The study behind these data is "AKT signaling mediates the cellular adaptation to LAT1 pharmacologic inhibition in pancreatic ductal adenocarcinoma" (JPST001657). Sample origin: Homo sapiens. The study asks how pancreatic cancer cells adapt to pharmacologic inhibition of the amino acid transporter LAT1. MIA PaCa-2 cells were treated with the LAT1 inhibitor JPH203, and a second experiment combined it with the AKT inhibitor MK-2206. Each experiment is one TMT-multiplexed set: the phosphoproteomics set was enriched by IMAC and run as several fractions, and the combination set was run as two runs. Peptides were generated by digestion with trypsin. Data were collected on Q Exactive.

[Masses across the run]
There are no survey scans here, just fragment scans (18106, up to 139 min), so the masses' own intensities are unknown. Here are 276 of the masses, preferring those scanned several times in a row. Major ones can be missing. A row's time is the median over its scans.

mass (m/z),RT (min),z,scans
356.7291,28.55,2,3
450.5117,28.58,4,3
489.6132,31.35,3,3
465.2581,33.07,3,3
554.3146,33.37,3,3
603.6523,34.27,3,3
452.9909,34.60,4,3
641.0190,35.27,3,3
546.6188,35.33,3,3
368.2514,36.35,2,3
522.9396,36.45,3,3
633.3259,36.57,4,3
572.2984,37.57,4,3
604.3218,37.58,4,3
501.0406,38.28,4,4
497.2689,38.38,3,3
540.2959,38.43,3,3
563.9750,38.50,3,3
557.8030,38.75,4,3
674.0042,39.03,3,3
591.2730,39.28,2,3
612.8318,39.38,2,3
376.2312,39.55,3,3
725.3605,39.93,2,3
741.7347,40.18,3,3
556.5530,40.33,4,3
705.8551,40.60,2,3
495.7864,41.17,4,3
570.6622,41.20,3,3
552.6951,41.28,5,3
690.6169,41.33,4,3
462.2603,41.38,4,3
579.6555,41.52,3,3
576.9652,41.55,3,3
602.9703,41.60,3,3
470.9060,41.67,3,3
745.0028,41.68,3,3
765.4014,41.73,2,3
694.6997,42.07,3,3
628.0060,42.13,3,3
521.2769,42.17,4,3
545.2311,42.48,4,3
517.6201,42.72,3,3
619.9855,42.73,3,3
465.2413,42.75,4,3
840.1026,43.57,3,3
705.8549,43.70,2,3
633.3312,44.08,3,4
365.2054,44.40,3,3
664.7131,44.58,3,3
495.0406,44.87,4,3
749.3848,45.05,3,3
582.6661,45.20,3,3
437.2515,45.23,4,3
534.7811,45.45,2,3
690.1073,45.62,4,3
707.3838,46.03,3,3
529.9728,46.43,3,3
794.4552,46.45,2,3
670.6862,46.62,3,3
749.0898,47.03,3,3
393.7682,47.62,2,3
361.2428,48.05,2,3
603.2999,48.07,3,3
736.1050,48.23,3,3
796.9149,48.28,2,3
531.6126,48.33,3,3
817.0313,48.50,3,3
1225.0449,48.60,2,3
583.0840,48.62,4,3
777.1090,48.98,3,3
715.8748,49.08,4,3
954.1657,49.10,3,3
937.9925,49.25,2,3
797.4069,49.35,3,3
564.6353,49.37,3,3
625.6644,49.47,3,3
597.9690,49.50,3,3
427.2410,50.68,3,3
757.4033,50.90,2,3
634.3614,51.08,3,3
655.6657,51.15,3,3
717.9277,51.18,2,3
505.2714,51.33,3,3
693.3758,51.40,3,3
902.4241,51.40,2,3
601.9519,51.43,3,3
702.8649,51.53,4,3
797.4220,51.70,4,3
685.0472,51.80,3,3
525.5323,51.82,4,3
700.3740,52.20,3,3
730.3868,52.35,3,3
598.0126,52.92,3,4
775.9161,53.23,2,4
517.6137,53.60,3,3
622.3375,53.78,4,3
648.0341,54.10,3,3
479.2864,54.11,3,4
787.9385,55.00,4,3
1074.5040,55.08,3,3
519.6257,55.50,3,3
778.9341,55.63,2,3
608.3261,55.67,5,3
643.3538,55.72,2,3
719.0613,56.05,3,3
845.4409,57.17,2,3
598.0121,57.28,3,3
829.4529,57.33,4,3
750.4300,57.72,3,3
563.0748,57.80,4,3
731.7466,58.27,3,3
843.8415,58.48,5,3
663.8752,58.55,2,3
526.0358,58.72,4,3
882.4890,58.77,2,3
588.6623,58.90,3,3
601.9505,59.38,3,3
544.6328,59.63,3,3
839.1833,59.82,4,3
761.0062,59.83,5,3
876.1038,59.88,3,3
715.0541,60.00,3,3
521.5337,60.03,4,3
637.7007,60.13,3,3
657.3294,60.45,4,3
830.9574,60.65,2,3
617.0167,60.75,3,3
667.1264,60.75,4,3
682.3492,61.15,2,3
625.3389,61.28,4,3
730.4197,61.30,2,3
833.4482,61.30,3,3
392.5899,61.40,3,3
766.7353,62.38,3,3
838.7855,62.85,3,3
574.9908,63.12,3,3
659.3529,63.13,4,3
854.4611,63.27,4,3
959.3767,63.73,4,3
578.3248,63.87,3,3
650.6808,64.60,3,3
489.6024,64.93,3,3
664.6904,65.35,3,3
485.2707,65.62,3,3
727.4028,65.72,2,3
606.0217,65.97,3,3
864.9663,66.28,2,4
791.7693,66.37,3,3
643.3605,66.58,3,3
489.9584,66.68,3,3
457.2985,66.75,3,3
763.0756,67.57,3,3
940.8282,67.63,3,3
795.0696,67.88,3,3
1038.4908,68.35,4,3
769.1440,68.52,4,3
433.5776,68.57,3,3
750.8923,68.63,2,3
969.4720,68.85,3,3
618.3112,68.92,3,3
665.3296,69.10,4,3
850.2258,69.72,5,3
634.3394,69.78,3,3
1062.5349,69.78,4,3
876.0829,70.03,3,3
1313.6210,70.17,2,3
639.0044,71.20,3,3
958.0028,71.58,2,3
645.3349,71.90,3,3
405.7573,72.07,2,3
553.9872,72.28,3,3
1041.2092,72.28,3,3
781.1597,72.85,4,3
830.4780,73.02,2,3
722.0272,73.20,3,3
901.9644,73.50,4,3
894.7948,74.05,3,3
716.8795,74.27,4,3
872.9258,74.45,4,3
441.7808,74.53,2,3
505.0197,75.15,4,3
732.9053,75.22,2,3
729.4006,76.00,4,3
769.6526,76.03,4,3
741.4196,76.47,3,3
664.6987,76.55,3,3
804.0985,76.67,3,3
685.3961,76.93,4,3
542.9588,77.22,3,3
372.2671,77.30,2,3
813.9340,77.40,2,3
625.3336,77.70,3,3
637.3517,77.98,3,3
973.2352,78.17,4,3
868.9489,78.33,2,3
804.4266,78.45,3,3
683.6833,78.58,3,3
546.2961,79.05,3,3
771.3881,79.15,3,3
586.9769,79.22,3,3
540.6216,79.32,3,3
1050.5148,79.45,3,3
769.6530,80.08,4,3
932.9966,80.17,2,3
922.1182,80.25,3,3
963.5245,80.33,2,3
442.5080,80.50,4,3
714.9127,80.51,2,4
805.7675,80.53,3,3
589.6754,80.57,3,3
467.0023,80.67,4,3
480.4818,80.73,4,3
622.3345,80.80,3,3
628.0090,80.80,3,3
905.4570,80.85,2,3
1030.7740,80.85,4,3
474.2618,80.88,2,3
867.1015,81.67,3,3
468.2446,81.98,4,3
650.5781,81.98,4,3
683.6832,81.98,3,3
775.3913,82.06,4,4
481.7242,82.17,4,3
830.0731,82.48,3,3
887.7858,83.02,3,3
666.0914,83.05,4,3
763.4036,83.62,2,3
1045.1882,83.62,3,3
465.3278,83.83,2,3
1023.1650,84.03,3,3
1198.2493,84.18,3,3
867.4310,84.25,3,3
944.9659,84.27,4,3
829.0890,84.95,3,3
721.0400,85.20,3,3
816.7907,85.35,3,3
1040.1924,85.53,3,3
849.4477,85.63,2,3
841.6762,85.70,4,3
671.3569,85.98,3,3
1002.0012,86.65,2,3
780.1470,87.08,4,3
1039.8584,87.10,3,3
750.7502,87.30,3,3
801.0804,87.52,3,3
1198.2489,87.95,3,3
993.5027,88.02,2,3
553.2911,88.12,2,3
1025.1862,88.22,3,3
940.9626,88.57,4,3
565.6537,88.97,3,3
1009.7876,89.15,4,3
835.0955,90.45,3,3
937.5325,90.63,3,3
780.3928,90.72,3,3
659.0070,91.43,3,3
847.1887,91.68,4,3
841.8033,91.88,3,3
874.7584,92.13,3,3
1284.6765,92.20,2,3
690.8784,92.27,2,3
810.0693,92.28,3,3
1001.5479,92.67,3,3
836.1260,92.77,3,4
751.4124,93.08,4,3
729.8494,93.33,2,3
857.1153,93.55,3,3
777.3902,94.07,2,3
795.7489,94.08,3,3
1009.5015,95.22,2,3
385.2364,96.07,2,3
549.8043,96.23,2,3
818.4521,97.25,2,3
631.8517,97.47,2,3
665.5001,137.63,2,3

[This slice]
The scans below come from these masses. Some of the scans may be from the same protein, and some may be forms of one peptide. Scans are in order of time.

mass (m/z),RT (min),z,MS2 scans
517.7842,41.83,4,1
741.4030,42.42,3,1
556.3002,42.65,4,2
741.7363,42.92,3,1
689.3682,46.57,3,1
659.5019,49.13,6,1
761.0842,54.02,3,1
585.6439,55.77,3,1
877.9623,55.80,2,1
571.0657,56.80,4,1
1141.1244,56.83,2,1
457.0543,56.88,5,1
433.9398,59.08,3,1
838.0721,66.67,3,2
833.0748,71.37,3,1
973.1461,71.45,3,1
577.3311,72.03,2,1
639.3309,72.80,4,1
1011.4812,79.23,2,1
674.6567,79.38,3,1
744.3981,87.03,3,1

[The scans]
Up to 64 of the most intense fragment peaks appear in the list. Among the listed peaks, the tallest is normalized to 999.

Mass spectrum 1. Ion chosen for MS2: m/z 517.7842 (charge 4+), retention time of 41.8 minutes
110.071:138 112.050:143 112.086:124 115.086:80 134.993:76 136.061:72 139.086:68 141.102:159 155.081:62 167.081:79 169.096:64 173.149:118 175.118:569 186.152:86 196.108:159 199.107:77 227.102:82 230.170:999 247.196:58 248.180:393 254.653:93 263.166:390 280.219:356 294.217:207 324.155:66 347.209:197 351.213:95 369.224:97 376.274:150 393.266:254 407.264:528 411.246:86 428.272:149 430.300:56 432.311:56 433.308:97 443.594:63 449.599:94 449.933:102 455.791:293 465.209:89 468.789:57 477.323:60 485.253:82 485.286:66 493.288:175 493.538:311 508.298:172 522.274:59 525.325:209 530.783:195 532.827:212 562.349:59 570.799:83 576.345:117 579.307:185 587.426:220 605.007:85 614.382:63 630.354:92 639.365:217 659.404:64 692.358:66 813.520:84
Proposed peptide: (tmt)-K(tmt)PEPPGSGS(ph)PAPPRR
ID confidence: 0.95
Next best: (tmt)-K(tmt)PEPPGS(ph)GSPAPPRR, 0.05
Fragment annotation (top candidate): 175.118: y1; 428.272: y3; 525.325: y4; 263.166: y4++; 347.209: y6++; 587.426: b1; 294.217: b1++; 813.520: b3; 407.264: b3++; 455.791: b4++; 532.827: b6++; 576.345: b7++; 411.246: y3-NH3; 508.298: y4-NH3; 254.653: y4-NH3++; 530.783: y11-H3PO4++; 579.307: y12-H3PO4++; 692.358: y14-H3PO4++; 639.365: b9-H3PO4++; 493.288: precursor-H3PO4++++; 141.102: int. PA-CO; 155.081: int. PG; 169.096: int. PA; 199.107: int. PE-CO; 227.102: int. PE; 324.155: int. PEP; 351.213: int. PPR; 112.086: R-NH3 immonium; 230.170: intact tag; 493.538: precursor-H3PO4++++ M+1

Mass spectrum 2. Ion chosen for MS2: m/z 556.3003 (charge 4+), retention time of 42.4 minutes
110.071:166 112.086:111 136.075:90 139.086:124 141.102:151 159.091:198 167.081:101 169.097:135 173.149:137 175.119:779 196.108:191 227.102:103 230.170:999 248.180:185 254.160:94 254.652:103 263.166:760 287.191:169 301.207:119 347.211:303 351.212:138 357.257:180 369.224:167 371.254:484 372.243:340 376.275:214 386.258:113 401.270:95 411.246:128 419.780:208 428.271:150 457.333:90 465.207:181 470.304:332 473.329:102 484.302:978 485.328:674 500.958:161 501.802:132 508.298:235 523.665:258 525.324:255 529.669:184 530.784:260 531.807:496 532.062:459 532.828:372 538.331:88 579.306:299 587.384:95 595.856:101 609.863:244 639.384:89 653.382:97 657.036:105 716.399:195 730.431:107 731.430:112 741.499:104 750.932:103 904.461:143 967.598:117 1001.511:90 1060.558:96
Relative to scan 1, the neutral mass is about 154.06 Da heavier. Recurring here: scan 1's y1, y3, y4, y4++ and y6++. Shifted by that mass, divided by the ion's charge: that scan's b1 to 741.499 (b3 here), b1++ to 371.254 (b3++ here), b3 to 967.598 (b5 here), b3++ to 484.302 (b5++ here), b4++ to 532.828 (b6++ here).
Proposed peptide: (tmt)-GPK(tmt)PEPPGSGS(ph)PAPPRR
ID confidence: 0.90
Next best: (tmt)-GPK(tmt)PEPPGS(ph)GSPAPPRR, 0.05
Fragment annotation (top candidate): 175.119: y1; 428.271: y3; 525.324: y4; 263.166: y4++; 347.211: y6++; 287.191: b1; 741.499: b3; 371.254: b3++; 419.780: b4++; 967.598: b5; 484.302: b5++; 532.828: b6++; 609.863: b8++; 653.382: b9++; 411.246: y3-NH3; 508.298: y4-NH3; 254.652: y4-NH3++; 1060.558: y11-H3PO4; 530.784: y11-H3PO4++; 579.306: y12-H3PO4++; 716.399: b11-H3PO4++; 531.807: precursor-H3PO4++++; 141.102: int. PA-CO; 169.097: int. PA; 227.102: int. PE; 254.160: int. PR; 351.212: int. PPR; 112.086: R-NH3 immonium; 230.170: intact tag; 532.062: precursor-H3PO4++++ M+1

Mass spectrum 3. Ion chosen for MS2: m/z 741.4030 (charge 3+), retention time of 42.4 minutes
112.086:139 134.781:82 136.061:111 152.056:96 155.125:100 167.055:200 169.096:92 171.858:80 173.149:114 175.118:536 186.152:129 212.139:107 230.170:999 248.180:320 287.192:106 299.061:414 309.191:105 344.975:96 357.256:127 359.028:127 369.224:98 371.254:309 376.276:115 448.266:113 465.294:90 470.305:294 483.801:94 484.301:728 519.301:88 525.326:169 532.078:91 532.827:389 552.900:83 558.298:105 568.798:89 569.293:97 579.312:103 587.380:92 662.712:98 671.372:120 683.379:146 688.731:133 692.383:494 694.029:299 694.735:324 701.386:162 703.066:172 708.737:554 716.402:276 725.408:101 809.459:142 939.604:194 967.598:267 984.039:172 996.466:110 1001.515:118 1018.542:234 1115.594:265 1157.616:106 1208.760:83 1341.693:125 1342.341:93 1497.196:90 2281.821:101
The same neutral mass as scan 2, at another charge and at about the same time. Shared peaks include scan 2's b1, b3++, b5, b5++, b6++, y1 and y4.
Proposed peptide: (tmt)-GPK(tmt)PEPPGSGS(ph)PAPPRR
ID confidence: 0.75
Next best: (tmt)-GPK(tmt)PEPPGS(ph)GSPAPPRR, 0.15
Fragment annotation (top candidate): 175.118: y1; 525.326: y4; 287.192: b1; 371.254: b3++; 967.598: b5; 484.301: b5++; 532.827: b6++; 1157.616: y12-H3PO4; 579.312: y12-H3PO4++; 716.402: b11-H3PO4++; 939.604: a5; 708.737: precursor-H3PO4+++; 519.301: int. PAPPR; 112.086: R-NH3 immonium; 230.170: intact tag

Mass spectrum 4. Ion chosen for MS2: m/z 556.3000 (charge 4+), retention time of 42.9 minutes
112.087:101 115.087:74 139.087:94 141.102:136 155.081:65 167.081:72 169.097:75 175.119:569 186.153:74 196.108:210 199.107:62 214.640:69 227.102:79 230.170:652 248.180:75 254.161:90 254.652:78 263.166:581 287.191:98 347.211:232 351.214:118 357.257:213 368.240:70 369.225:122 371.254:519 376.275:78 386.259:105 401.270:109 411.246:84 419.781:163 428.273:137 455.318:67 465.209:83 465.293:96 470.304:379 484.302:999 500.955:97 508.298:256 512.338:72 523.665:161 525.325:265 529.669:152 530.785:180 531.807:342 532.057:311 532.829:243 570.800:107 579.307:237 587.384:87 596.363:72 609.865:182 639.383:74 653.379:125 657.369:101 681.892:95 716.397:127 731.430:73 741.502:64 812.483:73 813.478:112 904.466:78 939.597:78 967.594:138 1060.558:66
The same precursor as scan 2. Shared peaks include scan 2's b6++, b8++, b9++, y1, y3, y4, y4++ and y6++.
Proposed peptide: (tmt)-GPK(tmt)PEPPGSGS(ph)PAPPRR
ID confidence: 0.95
Fragment annotation: 175.119: y1; 428.273: y3; 214.640: y3++; 525.325: y4; 263.166: y4++; 596.363: y5; 347.211: y6++; 287.191: b1; 741.502: b3; 371.254: b3++; 419.781: b4++; 967.594: b5; 484.302: b5++; 532.829: b6++; 609.865: b8++; 653.379: b9++; 681.892: b10++; 411.246: y3-NH3; 508.298: y4-NH3; 254.652: y4-NH3++; 1060.558: y11-H3PO4; 530.785: y11-H3PO4++; 579.307: y12-H3PO4++; 716.397: b11-H3PO4++; 939.597: a5; 531.807: precursor-H3PO4++++; 141.102: int. PA-CO; 155.081: int. PG; 169.097: int. PA; 199.107: int. PE-CO; 227.102: int. PE; 254.161: int. PR; 351.214: int. PPR; 455.318: int. PK(tmt); 112.087: R-NH3 immonium; 230.170: intact tag; 532.057: precursor-H3PO4++++ M+1

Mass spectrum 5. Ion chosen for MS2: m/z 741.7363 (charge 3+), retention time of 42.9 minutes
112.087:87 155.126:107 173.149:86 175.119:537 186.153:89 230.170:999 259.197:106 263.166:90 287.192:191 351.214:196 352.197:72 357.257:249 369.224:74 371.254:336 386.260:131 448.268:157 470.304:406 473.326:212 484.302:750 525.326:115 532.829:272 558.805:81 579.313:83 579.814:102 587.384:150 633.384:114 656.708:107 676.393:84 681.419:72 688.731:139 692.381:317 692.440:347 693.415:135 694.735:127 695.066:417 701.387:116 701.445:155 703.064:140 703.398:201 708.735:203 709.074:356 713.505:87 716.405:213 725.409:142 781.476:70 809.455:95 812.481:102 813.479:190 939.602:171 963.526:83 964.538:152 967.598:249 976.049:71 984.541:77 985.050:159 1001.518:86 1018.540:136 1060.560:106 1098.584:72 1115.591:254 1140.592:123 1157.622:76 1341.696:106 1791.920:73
Proposed peptide: (tmt)-GPK(tmt)PEPPGSGS(ph)PAPPRR selected as M+1
ID confidence: 0.90
Fragment annotation: 175.119: y1; 525.326: y4; 263.166: y4++; 693.415: y6; 287.192: b1; 371.254: b3++; 967.598: b5; 484.302: b5++; 532.829: b6++; 676.393: y6-NH3; 1060.560: y11-H3PO4; 1157.622: y12-H3PO4; 579.313: y12-H3PO4++; 716.405: b11-H3PO4++; 259.197: a1; 713.505: a3; 939.602: a5; 708.735: precursor-H3PO4+++; 351.214: int. PPR; 112.087: R-NH3 immonium; 230.170: intact tag; 579.814: y12-H3PO4++ M+1; 709.074: precursor-H3PO4+++ M+1

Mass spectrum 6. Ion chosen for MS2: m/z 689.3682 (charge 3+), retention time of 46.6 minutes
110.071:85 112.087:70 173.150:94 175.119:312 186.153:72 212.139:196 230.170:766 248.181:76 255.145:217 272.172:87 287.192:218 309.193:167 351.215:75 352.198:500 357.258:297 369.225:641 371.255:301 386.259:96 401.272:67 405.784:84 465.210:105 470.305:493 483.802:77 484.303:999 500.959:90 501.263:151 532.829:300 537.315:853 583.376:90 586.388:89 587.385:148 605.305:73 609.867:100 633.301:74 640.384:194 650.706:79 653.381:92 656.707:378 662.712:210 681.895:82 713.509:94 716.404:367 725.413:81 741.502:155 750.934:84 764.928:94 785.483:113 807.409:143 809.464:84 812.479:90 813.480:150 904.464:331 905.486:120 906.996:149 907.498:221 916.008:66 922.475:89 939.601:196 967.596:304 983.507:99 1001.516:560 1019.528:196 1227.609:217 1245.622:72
Against scan 4, the neutral mass is about 156.09 Da lighter. Shared peaks include scan 4's b3++, b5, b5++, b6++, b8++, b9++, b10++ and y1.
Proposed peptide: (tmt)-GPK(tmt)PEPPGSGS(ph)PAPPR
ID confidence: 0.99
Fragment annotation: 175.119: y1; 272.172: y2; 369.225: y3; 537.315: y5; 287.192: b1; 741.502: b3; 371.255: b3++; 967.596: b5; 484.303: b5++; 532.829: b6++; 609.867: b8++; 653.381: b9++; 681.895: b10++; 255.145: y2-NH3; 351.215: y3-H2O; 352.198: y3-NH3; 807.409: y9-H3PO4; 904.464: y10-H3PO4; 1001.516: y11-H3PO4; 501.263: y11-H3PO4++; 1227.609: y13-H3PO4; 716.404: b11-H3PO4++; 764.928: b12-H3PO4++; 713.509: a3; 939.601: a5; 656.707: precursor-H3PO4+++; 112.087: R-NH3 immonium; 230.170: intact tag

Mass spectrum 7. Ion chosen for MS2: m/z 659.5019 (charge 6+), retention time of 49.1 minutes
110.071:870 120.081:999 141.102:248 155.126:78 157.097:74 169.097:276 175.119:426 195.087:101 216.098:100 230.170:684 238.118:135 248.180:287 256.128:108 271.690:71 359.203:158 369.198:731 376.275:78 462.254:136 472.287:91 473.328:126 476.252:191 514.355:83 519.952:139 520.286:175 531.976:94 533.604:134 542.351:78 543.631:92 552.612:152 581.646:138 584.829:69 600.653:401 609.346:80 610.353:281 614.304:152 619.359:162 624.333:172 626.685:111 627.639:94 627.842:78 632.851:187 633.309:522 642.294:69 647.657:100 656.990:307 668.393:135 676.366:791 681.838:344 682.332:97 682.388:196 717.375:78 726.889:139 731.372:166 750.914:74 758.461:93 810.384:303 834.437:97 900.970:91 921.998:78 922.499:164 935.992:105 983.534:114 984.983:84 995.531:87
Proposed peptide: (tmt)-RRS(ph)LEPAENVHGAGGGAFPASQTPSK(tmt)PASADGHR selected as M+1
ID confidence: 0.98
Fragment annotation: 175.119: y1; 369.198: y3; 642.294: y6; 810.384: y8; 627.842: y10++; 676.366: y11++; 726.889: y12++; 834.437: y14++; 271.690: b2++; 476.252: b5++; 681.838: b9++; 731.372: b10++; 533.604: b11+++; 552.612: b12+++; 614.304: b15+++; 633.309: b16+++; 984.983: b17++; 656.990: b17+++; 632.851: b9-H3PO4++; 682.388: b10-H3PO4++; 750.914: b11-H3PO4++; 935.992: b17-H3PO4++; 141.102: int. PA-CO; 169.097: int. PA; 195.087: int. HG; 216.098: int. SQ; 238.118: int. PAS-H2O; 256.128: int. PAS; 542.351: int. PSK(tmt); 110.071: H immonium; 120.081: F immonium; 230.170: intact tag

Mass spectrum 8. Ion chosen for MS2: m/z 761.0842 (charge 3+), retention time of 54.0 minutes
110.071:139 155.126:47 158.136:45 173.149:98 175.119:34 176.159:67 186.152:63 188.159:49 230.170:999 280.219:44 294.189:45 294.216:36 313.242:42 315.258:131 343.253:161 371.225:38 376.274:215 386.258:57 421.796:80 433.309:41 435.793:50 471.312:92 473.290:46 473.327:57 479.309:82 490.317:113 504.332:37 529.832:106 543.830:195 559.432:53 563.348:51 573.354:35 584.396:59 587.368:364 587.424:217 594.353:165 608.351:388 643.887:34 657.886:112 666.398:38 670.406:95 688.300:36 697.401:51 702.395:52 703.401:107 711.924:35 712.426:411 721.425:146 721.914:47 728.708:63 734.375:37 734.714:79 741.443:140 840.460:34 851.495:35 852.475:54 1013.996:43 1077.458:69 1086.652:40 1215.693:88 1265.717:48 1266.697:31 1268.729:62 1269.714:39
Proposed peptide: (tmt)-K(tmt)PSVSEEVQAT(ph)PNK(tmt)
ID confidence: 0.99
Fragment annotation: 376.274: y1; 490.317: y2; 587.368: y3; 294.189: y3++; 587.424: b1; 294.216: b1++; 386.258: b3++; 435.793: b4++; 479.309: b5++; 1086.652: b6; 543.830: b6++; 1215.693: b7; 608.351: b7++; 657.886: b8++; 721.914: b9++; 473.290: y2-NH3; 670.406: y4-H3PO4; 741.443: y5-H3PO4; 371.225: y5-H3PO4++; 559.432: a1; 230.170: intact tag

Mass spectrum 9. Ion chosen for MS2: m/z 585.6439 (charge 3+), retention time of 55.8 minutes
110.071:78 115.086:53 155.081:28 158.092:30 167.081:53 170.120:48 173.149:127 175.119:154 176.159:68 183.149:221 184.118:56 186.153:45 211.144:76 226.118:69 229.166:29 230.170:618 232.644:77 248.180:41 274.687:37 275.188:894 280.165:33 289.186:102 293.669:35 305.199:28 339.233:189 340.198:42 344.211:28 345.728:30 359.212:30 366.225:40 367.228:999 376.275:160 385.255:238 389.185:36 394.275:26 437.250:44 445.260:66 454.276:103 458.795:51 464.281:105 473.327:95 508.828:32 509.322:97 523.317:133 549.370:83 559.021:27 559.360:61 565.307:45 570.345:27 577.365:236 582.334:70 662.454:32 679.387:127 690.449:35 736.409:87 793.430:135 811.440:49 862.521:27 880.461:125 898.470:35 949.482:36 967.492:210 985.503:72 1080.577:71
Proposed peptide: (tmt)-HPLLSSGGPQS(ph)PLR
ID confidence: 0.99
Fragment annotation: 175.119: y1; 385.255: y3; 389.185: y6++; 367.228: b1; 184.118: b1++; 464.281: b2; 232.644: b2++; 577.365: b3; 289.186: b3++; 690.449: b4; 345.728: b4++; 158.092: y1-NH3; 454.276: y4-H3PO4; 582.334: y5-H3PO4; 679.387: y6-H3PO4; 340.198: y6-H3PO4++; 736.409: y7-H3PO4; 793.430: y8-H3PO4; 880.461: y9-H3PO4; 967.492: y10-H3PO4; 1080.577: y11-H3PO4; 559.360: b3-H2O; 339.233: a1; 549.370: a3; 662.454: a4; 155.081: int. GP; 183.149: int. PL-CO; 211.144: int. PL; 226.118: int. PQ; 110.071: H immonium; 230.170: intact tag

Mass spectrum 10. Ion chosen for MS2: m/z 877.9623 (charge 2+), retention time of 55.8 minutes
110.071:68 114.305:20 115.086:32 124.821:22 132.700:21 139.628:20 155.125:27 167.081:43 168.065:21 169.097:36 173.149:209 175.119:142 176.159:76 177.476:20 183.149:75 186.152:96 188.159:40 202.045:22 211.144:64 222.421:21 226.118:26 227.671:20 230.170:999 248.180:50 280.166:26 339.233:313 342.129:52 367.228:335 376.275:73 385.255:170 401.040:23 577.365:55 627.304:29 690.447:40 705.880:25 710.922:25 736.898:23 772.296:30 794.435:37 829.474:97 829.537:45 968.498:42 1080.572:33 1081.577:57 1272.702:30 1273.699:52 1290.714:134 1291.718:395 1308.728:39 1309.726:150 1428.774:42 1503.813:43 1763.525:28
The same neutral mass as scan 9, in a different charge state and at about the same time. Recurring here: that scan's b1, b3, b4, y1 and y3.
Proposed peptide: (tmt)-HPLLSSGGPQS(ph)PLR
ID confidence: 0.60
Next best: (tmt)-HPLLSS(ph)GGPQSPLR, 0.15; (tmt)-HPLLS(ph)SGGPQSPLR, 0.15
Fragment annotation (top candidate): 175.119: y1; 385.255: y3; 367.228: b1; 577.365: b3; 690.447: b4; 1080.572: y11-H3PO4; 1290.714: y13-H3PO4; 339.233: a1; 110.071: H immonium; 230.170: intact tag

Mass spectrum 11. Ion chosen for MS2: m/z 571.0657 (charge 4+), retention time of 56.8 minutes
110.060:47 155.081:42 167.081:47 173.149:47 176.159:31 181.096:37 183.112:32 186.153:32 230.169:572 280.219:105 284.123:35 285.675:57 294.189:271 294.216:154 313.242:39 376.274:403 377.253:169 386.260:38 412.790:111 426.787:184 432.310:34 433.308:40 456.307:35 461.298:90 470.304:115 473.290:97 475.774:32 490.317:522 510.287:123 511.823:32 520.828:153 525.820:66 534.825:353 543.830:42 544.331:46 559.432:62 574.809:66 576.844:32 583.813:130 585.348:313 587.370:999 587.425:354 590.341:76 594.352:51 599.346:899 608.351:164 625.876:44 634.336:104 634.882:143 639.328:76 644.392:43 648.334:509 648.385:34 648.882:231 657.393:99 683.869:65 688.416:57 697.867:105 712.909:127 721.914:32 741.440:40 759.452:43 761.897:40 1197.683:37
Same neutral mass as scan 8, at another charge, but 3 min later. A modification may sit on another residue here, which would move the fragments between the two sites. Shared peaks include scan 8's b1, b1++, y1, y2, y3 and y3++.
Proposed peptide: (tmt)-K(tmt)PS(ph)VSEEVQATPNK(tmt)
ID confidence: 0.98
Fragment annotation: 376.274: y1; 490.317: y2; 587.370: y3; 294.189: y3++; 688.416: y4; 759.452: y5; 587.425: b1; 294.216: b1++; 475.774: b4++; 583.813: b6++; 648.334: b7++; 697.867: b8++; 761.897: b9++; 473.290: y2-NH3; 285.675: y3-NH3++; 741.440: y5-H2O; 377.253: b3-H3PO4++; 426.787: b4-H3PO4++; 470.304: b5-H3PO4++; 510.287: b5-H2O++; 534.825: b6-H3PO4++; 574.809: b6-H2O++; 1197.683: b7-H3PO4; 599.346: b7-H3PO4++; 639.328: b7-H2O++; 648.882: b8-H3PO4++; 712.909: b9-H3PO4++; 559.432: a1; 230.169: intact tag

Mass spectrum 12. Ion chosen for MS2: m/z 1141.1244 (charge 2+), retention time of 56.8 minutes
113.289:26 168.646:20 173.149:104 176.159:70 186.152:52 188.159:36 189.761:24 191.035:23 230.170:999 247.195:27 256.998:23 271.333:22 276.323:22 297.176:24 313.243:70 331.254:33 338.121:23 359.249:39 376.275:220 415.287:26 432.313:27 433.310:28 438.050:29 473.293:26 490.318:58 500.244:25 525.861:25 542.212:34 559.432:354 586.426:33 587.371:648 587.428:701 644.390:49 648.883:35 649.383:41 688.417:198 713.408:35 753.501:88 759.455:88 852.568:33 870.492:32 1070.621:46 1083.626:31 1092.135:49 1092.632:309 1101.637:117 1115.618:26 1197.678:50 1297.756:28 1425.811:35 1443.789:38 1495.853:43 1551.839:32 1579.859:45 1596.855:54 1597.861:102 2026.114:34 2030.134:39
Same neutral mass as scan 11, at another charge and at about the same time. Recurring here: scan 11's b1, y1, y2, y3, y4 and y5.
Proposed peptide: (tmt)-K(tmt)PS(ph)VSEEVQATPNK(tmt)
ID confidence: 0.80
Next best: (tmt)-K(tmt)PSVS(ph)EEVQATPNK(tmt), 0.20
Fragment annotation (top candidate): 376.275: y1; 490.318: y2; 587.371: y3; 688.417: y4; 759.455: y5; 1115.618: y8; 587.428: b1; 359.249: y1-NH3; 473.293: y2-NH3; 870.492: y6-NH3; 1596.855: y13-H3PO4; 753.501: b3-H3PO4; 852.568: b4-H3PO4; 1197.678: b7-H3PO4; 648.883: b8-H3PO4++; 1495.853: b10-H3PO4; 559.432: a1; 1092.135: precursor-H3PO4++; 230.170: intact tag; 649.383: b8-H3PO4++ M+1; 1597.861: y13-H3PO4 M+1

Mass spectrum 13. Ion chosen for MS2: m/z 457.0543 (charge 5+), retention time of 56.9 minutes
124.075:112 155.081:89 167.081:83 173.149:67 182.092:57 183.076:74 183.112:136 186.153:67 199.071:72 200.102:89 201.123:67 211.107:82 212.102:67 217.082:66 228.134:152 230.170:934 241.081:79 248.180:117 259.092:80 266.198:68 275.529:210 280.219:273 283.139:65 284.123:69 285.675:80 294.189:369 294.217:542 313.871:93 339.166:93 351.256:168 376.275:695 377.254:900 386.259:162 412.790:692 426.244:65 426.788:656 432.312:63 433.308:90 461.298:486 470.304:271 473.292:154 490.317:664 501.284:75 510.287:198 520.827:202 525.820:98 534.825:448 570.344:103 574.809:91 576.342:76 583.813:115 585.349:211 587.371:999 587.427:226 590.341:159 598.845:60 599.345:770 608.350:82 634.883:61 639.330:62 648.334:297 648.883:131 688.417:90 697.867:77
Same neutral mass as scan 11, in a different charge state and at about the same time. Shared peaks include scan 11's b6++, b7++, b8++, y1, y2, y3, y3++ and y4.
Proposed peptide: (tmt)-K(tmt)PS(ph)VSEEVQATPNK(tmt)
ID confidence: 0.95
Fragment annotation: 376.275: y1; 490.317: y2; 587.371: y3; 294.189: y3++; 688.417: y4; 587.427: b1; 294.217: b1++; 426.244: b3++; 583.813: b6++; 648.334: b7++; 697.867: b8++; 473.292: y2-NH3; 570.344: y3-NH3; 285.675: y3-NH3++; 377.254: b3-H3PO4++; 426.788: b4-H3PO4++; 470.304: b5-H3PO4++; 510.287: b5-H2O++; 534.825: b6-H3PO4++; 574.809: b6-H2O++; 599.345: b7-H3PO4++; 639.330: b7-H2O++; 648.883: b8-H3PO4++; 199.071: int. SE-H2O; 200.102: int. QA; 212.102: int. PN; 217.082: int. SE; 228.134: int. VQ; 241.081: int. EE-H2O; 259.092: int. EE; 230.170: intact tag

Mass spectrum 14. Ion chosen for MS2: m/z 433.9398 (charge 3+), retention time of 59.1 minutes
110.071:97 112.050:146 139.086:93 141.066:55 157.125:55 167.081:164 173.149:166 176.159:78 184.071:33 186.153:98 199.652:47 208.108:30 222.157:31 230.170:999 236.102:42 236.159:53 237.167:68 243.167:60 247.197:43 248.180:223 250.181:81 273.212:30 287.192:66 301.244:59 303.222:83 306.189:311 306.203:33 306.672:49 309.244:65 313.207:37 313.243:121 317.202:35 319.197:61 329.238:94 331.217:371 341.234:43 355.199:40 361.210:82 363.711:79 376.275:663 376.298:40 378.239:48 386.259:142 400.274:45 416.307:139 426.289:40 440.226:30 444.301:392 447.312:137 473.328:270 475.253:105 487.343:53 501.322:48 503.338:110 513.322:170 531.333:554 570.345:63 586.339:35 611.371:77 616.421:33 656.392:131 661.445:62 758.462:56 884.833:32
Proposed peptide: (tmt)-GLAALDGPK(tmt)
ID confidence: 0.50
Fragment annotation: 376.275: y1; 473.328: y2; 237.167: y2++; 758.462: y5; 287.192: b1; 400.274: b2; 513.322: y3-NH3; 230.170: intact tag

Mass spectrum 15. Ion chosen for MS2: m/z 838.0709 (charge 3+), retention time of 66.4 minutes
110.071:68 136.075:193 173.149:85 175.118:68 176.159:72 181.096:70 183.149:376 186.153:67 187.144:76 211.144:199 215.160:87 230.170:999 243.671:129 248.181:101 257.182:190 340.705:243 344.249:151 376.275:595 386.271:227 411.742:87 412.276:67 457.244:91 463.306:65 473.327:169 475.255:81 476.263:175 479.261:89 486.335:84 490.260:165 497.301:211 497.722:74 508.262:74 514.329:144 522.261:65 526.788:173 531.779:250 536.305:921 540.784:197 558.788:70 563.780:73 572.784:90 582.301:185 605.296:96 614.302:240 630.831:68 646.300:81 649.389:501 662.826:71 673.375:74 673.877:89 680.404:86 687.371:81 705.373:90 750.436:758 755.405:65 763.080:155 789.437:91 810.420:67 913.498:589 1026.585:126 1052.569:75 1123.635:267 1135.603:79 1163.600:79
Proposed peptide: (tmt)-RQPS(ph)M(ox)SETM(ox)PLYTLC(cam)K(tmt)
ID confidence: 0.95
Fragment annotation: 376.275: y1; 536.305: y2; 649.389: y3; 750.436: y4; 913.498: y5; 1026.585: y6; 1123.635: y7; 386.271: b1; 514.329: b2; 497.301: b2-NH3; 680.404: b4-H3PO4; 340.705: b4-H3PO4++; 497.722: b6-H2O++; 522.261: b7-H3PO4++; 572.784: b8-H3PO4++; 646.300: b9-H3PO4++; 486.335: a2; 183.149: int. PL-CO; 211.144: int. PL; 475.255: int. PLYT; 136.075: Y immonium; 230.170: intact tag

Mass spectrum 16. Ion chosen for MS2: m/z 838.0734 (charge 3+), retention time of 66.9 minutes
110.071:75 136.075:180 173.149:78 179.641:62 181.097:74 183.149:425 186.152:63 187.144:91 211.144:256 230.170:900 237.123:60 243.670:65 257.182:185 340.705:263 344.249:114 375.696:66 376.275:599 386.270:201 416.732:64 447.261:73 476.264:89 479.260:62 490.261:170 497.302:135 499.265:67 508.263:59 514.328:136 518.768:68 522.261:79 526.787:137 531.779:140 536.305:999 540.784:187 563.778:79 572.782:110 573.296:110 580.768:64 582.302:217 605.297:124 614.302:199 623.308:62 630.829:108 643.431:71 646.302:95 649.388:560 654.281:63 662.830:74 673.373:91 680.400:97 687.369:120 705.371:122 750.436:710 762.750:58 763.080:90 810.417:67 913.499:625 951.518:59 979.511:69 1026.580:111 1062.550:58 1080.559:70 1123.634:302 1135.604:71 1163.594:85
Same precursor as scan 15. Shared peaks include scan 15's b2, y1, y2, y3, y4, y5, y6 and y7.
Proposed peptide: (tmt)-RQPS(ph)M(ox)SETM(ox)PLYTLC(cam)K(tmt)
ID confidence: 0.95
Fragment annotation: 376.275: y1; 536.305: y2; 649.388: y3; 750.436: y4; 913.499: y5; 1026.580: y6; 1123.634: y7; 386.270: b1; 514.328: b2; 497.302: b2-NH3; 680.400: b4-H3PO4; 340.705: b4-H3PO4++; 522.261: b7-H3PO4++; 572.782: b8-H3PO4++; 646.302: b9-H3PO4++; 183.149: int. PL-CO; 211.144: int. PL; 136.075: Y immonium; 230.170: intact tag

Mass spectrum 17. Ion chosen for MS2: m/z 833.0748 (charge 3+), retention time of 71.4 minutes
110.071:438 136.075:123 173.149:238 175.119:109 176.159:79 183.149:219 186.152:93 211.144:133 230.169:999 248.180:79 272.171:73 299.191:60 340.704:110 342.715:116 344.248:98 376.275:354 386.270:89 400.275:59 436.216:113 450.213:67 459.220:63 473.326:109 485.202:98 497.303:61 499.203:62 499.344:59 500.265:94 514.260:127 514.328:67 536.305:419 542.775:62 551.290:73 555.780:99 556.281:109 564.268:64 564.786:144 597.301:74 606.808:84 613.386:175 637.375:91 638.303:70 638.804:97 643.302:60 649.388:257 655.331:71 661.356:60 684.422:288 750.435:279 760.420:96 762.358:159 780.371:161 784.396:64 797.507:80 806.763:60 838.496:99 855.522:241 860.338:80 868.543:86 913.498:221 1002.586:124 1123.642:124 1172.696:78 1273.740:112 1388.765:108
Proposed peptide: (tmt)-RQPS(ph)MSETM(ox)PLYTLC(cam)K(tmt) selected as M+1
ID confidence: 0.99
Fragment annotation: 376.275: y1; 536.305: y2; 649.388: y3; 750.435: y4; 913.498: y5; 1123.642: y7; 386.270: b1; 514.328: b2; 497.303: b2-NH3; 340.704: b4-H3PO4++; 514.260: b7-H3PO4++; 564.786: b8-H3PO4++; 638.303: b9-H3PO4++; 136.075: Y immonium; 230.169: intact tag; 638.804: b9-H3PO4++ M+1

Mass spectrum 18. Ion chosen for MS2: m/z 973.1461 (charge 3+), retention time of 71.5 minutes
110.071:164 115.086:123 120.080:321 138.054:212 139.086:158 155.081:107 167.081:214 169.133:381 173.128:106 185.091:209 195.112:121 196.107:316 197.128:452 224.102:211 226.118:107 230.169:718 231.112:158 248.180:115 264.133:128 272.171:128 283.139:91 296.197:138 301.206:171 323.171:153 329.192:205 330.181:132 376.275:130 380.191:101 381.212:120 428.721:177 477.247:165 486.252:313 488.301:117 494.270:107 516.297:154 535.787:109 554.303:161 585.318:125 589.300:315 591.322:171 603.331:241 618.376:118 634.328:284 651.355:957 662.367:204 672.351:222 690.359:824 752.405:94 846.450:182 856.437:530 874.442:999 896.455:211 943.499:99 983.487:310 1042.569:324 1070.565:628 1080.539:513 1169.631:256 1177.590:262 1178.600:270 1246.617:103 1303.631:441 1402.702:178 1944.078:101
Proposed peptide: (tmt)-AGGTSSPSPVVFTVGS(ph)PPSGSTPPQGPR
ID confidence: 0.99
Fragment annotation: 272.171: y2; 329.192: y3; 554.303: y5; 651.355: y6; 752.405: y7; 896.455: y9; 983.487: y10; 1080.539: y11; 1177.590: y12; 589.300: y12++; 301.206: b1; 516.297: b4; 603.331: b5; 690.359: b6; 874.442: b8; 1070.565: b10; 1169.631: b11; 634.328: y6-NH3; 1246.617: y13-H3PO4; 1303.631: y14-H3PO4; 1402.702: y15-H3PO4; 585.318: b5-H2O; 672.351: b6-H2O; 856.437: b8-H2O; 488.301: a4; 662.367: a6; 846.450: a8; 1042.569: a10; 155.081: int. GP; 167.081: int. SP-H2O; 169.133: int. PV-CO; 185.091: int. SP; 195.112: int. PP; 197.128: int. PV; 226.118: int. PQ; 283.139: int. PQG; 296.197: int. PVV; 323.171: int. PPQ; 380.191: int. PPQG; 381.212: int. PSPV; 477.247: int. PPQGP; 120.080: F immonium; 230.169: intact tag; 1178.600: y12 M+1

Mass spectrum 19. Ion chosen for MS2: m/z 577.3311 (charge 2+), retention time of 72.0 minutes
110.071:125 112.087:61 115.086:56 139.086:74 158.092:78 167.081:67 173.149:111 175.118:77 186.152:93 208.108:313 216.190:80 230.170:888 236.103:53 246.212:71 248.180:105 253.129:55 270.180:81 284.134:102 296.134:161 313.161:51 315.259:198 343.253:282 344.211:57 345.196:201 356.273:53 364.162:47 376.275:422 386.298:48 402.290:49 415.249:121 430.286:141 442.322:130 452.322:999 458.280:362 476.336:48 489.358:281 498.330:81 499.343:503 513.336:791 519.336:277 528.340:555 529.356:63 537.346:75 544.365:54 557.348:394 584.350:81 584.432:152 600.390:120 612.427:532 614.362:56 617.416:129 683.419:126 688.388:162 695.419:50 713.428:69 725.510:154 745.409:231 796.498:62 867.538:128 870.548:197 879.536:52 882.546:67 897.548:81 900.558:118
Proposed peptide: (tmt)-LVGIISS(ph)R
ID confidence: 0.65
Next best: (tmt)-LVGIIS(ph)SR, 0.30
Fragment annotation (top candidate): 175.118: y1; 343.253: b1; 442.322: b2; 499.343: b3; 612.427: b4; 725.510: b5; 158.092: y1-NH3; 614.362: y6-H3PO4; 713.428: y7-H3PO4; 315.259: a1; 584.432: a4; 528.340: precursor-H3PO4++; 270.180: int. VGI; 112.087: R-NH3 immonium; 230.170: intact tag

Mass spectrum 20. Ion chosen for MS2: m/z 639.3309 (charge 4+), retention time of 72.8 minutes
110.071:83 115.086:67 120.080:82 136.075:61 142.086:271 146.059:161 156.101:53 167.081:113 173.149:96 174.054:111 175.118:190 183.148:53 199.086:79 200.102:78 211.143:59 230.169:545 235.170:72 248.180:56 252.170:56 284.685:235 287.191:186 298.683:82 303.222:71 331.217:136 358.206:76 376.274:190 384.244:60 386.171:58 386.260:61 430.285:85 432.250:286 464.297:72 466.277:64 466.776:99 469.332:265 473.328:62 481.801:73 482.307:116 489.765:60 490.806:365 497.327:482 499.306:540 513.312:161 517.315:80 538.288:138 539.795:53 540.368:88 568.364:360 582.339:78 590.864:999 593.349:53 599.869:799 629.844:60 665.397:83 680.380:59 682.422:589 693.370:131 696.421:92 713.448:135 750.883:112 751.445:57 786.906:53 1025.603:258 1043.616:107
Proposed peptide: no confident match

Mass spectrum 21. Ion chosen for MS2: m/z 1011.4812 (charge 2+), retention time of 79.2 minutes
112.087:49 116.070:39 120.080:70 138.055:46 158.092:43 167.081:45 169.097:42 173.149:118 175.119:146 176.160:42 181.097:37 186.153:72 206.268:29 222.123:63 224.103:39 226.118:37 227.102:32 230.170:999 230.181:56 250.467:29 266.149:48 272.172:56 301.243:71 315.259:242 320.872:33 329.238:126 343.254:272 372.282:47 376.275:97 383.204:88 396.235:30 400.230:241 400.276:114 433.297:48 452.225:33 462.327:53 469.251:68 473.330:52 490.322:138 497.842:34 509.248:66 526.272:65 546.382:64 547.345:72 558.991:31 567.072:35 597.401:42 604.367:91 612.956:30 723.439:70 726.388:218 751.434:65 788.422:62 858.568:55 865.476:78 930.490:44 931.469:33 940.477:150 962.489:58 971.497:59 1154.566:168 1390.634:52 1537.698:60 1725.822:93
Proposed peptide: (tmt)-LFGGFNSSDTVTS(ph)PQR
ID confidence: 0.90
Fragment annotation: 175.119: y1; 400.230: y3; 343.254: b1; 490.322: b2; 547.345: b3; 604.367: b4; 751.434: b5; 865.476: b6; 1154.566: b9; 158.092: y1-NH3; 383.204: y3-NH3; 469.251: y4-H3PO4; 315.259: a1; 462.327: a2; 723.439: a5; 962.489: precursor-H3PO4++; 112.087: R-NH3 immonium; 120.080: F immonium; 230.170: intact tag

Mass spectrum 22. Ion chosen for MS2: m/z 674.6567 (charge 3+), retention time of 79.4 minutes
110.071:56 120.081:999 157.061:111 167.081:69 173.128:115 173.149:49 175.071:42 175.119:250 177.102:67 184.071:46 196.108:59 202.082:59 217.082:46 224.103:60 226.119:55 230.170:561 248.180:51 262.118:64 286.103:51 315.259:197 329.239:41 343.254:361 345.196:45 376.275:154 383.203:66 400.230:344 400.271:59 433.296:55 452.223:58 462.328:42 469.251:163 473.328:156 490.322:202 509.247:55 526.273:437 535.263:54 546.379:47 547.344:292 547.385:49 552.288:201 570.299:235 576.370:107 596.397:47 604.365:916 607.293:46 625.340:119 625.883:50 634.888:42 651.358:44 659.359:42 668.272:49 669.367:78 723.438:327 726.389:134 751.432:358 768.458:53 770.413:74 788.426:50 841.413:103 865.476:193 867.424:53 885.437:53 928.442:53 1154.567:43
The same neutral mass as scan 21, at another charge and at about the same time. Recurring here: scan 21's b2, b3, b4, b5, b6, b9, y1 and y3.
Proposed peptide: (tmt)-LFGGFNSSDTVTS(ph)PQR
ID confidence: 0.95
Fragment annotation: 175.119: y1; 400.230: y3; 668.272: y5; 343.254: b1; 490.322: b2; 547.344: b3; 604.365: b4; 751.432: b5; 865.476: b6; 1154.567: b9; 383.203: y3-NH3; 469.251: y4-H3PO4; 570.299: y5-H3PO4; 669.367: y6-H3PO4; 770.413: y7-H3PO4; 885.437: y8-H3PO4; 315.259: a1; 462.328: a2; 576.370: a4; 723.438: a5; 157.061: int. SS-H2O; 175.071: int. SS; 184.071: int. NS-H2O; 202.082: int. NS; 217.082: int. DT; 226.119: int. PQ; 262.118: int. FN; 120.081: F immonium; 230.170: intact tag

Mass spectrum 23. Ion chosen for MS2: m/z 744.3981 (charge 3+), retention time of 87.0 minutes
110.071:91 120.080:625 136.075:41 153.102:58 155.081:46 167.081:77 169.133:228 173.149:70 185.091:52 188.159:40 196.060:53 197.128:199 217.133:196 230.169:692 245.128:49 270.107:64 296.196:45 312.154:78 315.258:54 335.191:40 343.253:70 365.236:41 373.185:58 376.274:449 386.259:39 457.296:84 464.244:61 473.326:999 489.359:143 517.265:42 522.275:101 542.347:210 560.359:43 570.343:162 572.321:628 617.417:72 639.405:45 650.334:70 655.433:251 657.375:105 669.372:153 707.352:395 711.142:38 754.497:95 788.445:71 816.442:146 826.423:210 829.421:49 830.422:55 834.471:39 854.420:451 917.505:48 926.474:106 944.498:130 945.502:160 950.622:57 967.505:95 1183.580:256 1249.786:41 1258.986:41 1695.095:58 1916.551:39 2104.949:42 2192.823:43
Proposed peptide: (tmt)-YEQGFITDPVVLS(ph)PK(tmt)
ID confidence: 0.99
Fragment annotation: 376.274: y1; 473.326: y2; 522.275: b2; 650.334: b3; 707.352: b4; 854.420: b5; 967.505: b6; 1183.580: b8; 542.347: y3-H3PO4; 312.154: y3-NH3++; 655.433: y4-H3PO4; 754.497: y5-H3PO4; 834.471: y5-H2O; 950.622: y7-H3PO4; 365.236: a1; 826.423: a5; 169.133: int. PV-CO; 197.128: int. PV; 296.196: int. PVV; 120.080: F immonium; 136.075: Y immonium; 230.169: intact tag

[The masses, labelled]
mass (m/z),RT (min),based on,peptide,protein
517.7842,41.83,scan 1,(tmt)-K(tmt)PEPPGSGS(ph)PAPPRR (site uncertain),GPATCH8
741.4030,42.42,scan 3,(tmt)-GPK(tmt)PEPPGSGS(ph)PAPPRR (site uncertain),GPATCH8
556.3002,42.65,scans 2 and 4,(tmt)-GPK(tmt)PEPPGSGS(ph)PAPPRR,GPATCH8
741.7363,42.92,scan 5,(tmt)-GPK(tmt)PEPPGSGS(ph)PAPPRR selected as M+1,GPATCH8
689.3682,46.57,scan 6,(tmt)-GPK(tmt)PEPPGSGS(ph)PAPPR,GPATCH8
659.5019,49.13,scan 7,(tmt)-RRS(ph)LEPAENVHGAGGGAFPASQTPSK(tmt)PASADGHR selected as M+1,SRC
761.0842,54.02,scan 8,(tmt)-K(tmt)PSVSEEVQAT(ph)PNK(tmt),GPATCH8
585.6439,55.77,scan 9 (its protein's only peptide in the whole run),(tmt)-HPLLSSGGPQS(ph)PLR,CAMSAP3 (rests on one peptide)
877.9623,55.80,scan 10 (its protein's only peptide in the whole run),(tmt)-HPLLSSGGPQS(ph)PLR (site uncertain),CAMSAP3 (rests on one peptide)
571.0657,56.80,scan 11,(tmt)-K(tmt)PS(ph)VSEEVQATPNK(tmt),GPATCH8
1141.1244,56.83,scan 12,(tmt)-K(tmt)PS(ph)VSEEVQATPNK(tmt) (site uncertain),GPATCH8
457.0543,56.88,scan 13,(tmt)-K(tmt)PS(ph)VSEEVQATPNK(tmt),GPATCH8
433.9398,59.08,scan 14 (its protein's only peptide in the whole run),(tmt)-GLAALDGPK(tmt) (uncertain),"CYP4X1, if the peptide is right (rests on one peptide)"
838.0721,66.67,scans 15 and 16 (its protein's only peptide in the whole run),(tmt)-RQPS(ph)M(ox)SETM(ox)PLYTLC(cam)K(tmt),CTDP1 (rests on one peptide)
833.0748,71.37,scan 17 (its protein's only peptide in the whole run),(tmt)-RQPS(ph)MSETM(ox)PLYTLC(cam)K(tmt) selected as M+1,CTDP1 (rests on one peptide)
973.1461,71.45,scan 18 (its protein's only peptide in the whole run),(tmt)-AGGTSSPSPVVFTVGS(ph)PPSGSTPPQGPR,ULK1 (rests on one peptide)
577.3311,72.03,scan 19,(tmt)-LVGIISS(ph)R (site uncertain),IMPDH2
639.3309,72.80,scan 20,unknown,-
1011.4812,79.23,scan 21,(tmt)-LFGGFNSSDTVTS(ph)PQR,SRC
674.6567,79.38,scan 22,(tmt)-LFGGFNSSDTVTS(ph)PQR,SRC
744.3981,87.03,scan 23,(tmt)-YEQGFITDPVVLS(ph)PK(tmt),IMPDH2

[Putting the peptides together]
- Scans 1, 2, 3, 4, 5, 6, 8, 11, 12 and 13: 4 peptides of G patch domain-containing protein 8 (GPATCH8, Q9UKJ3). These scans cover residues 730-746 and 1105-1118 of its 1502 residues.
- Scans 7, 21 and 22: 2 peptides of Proto-oncogene tyrosine-protein kinase Src (SRC, P12931). These scans cover residues 15-48 and 63-78 of its 536 residues.
- Scans 19 and 23: 2 peptides of Inosine-5'-monophosphate dehydrogenase 2 (IMPDH2, P12268). These scans cover residues 110-124 and 154-161 of its 514 residues.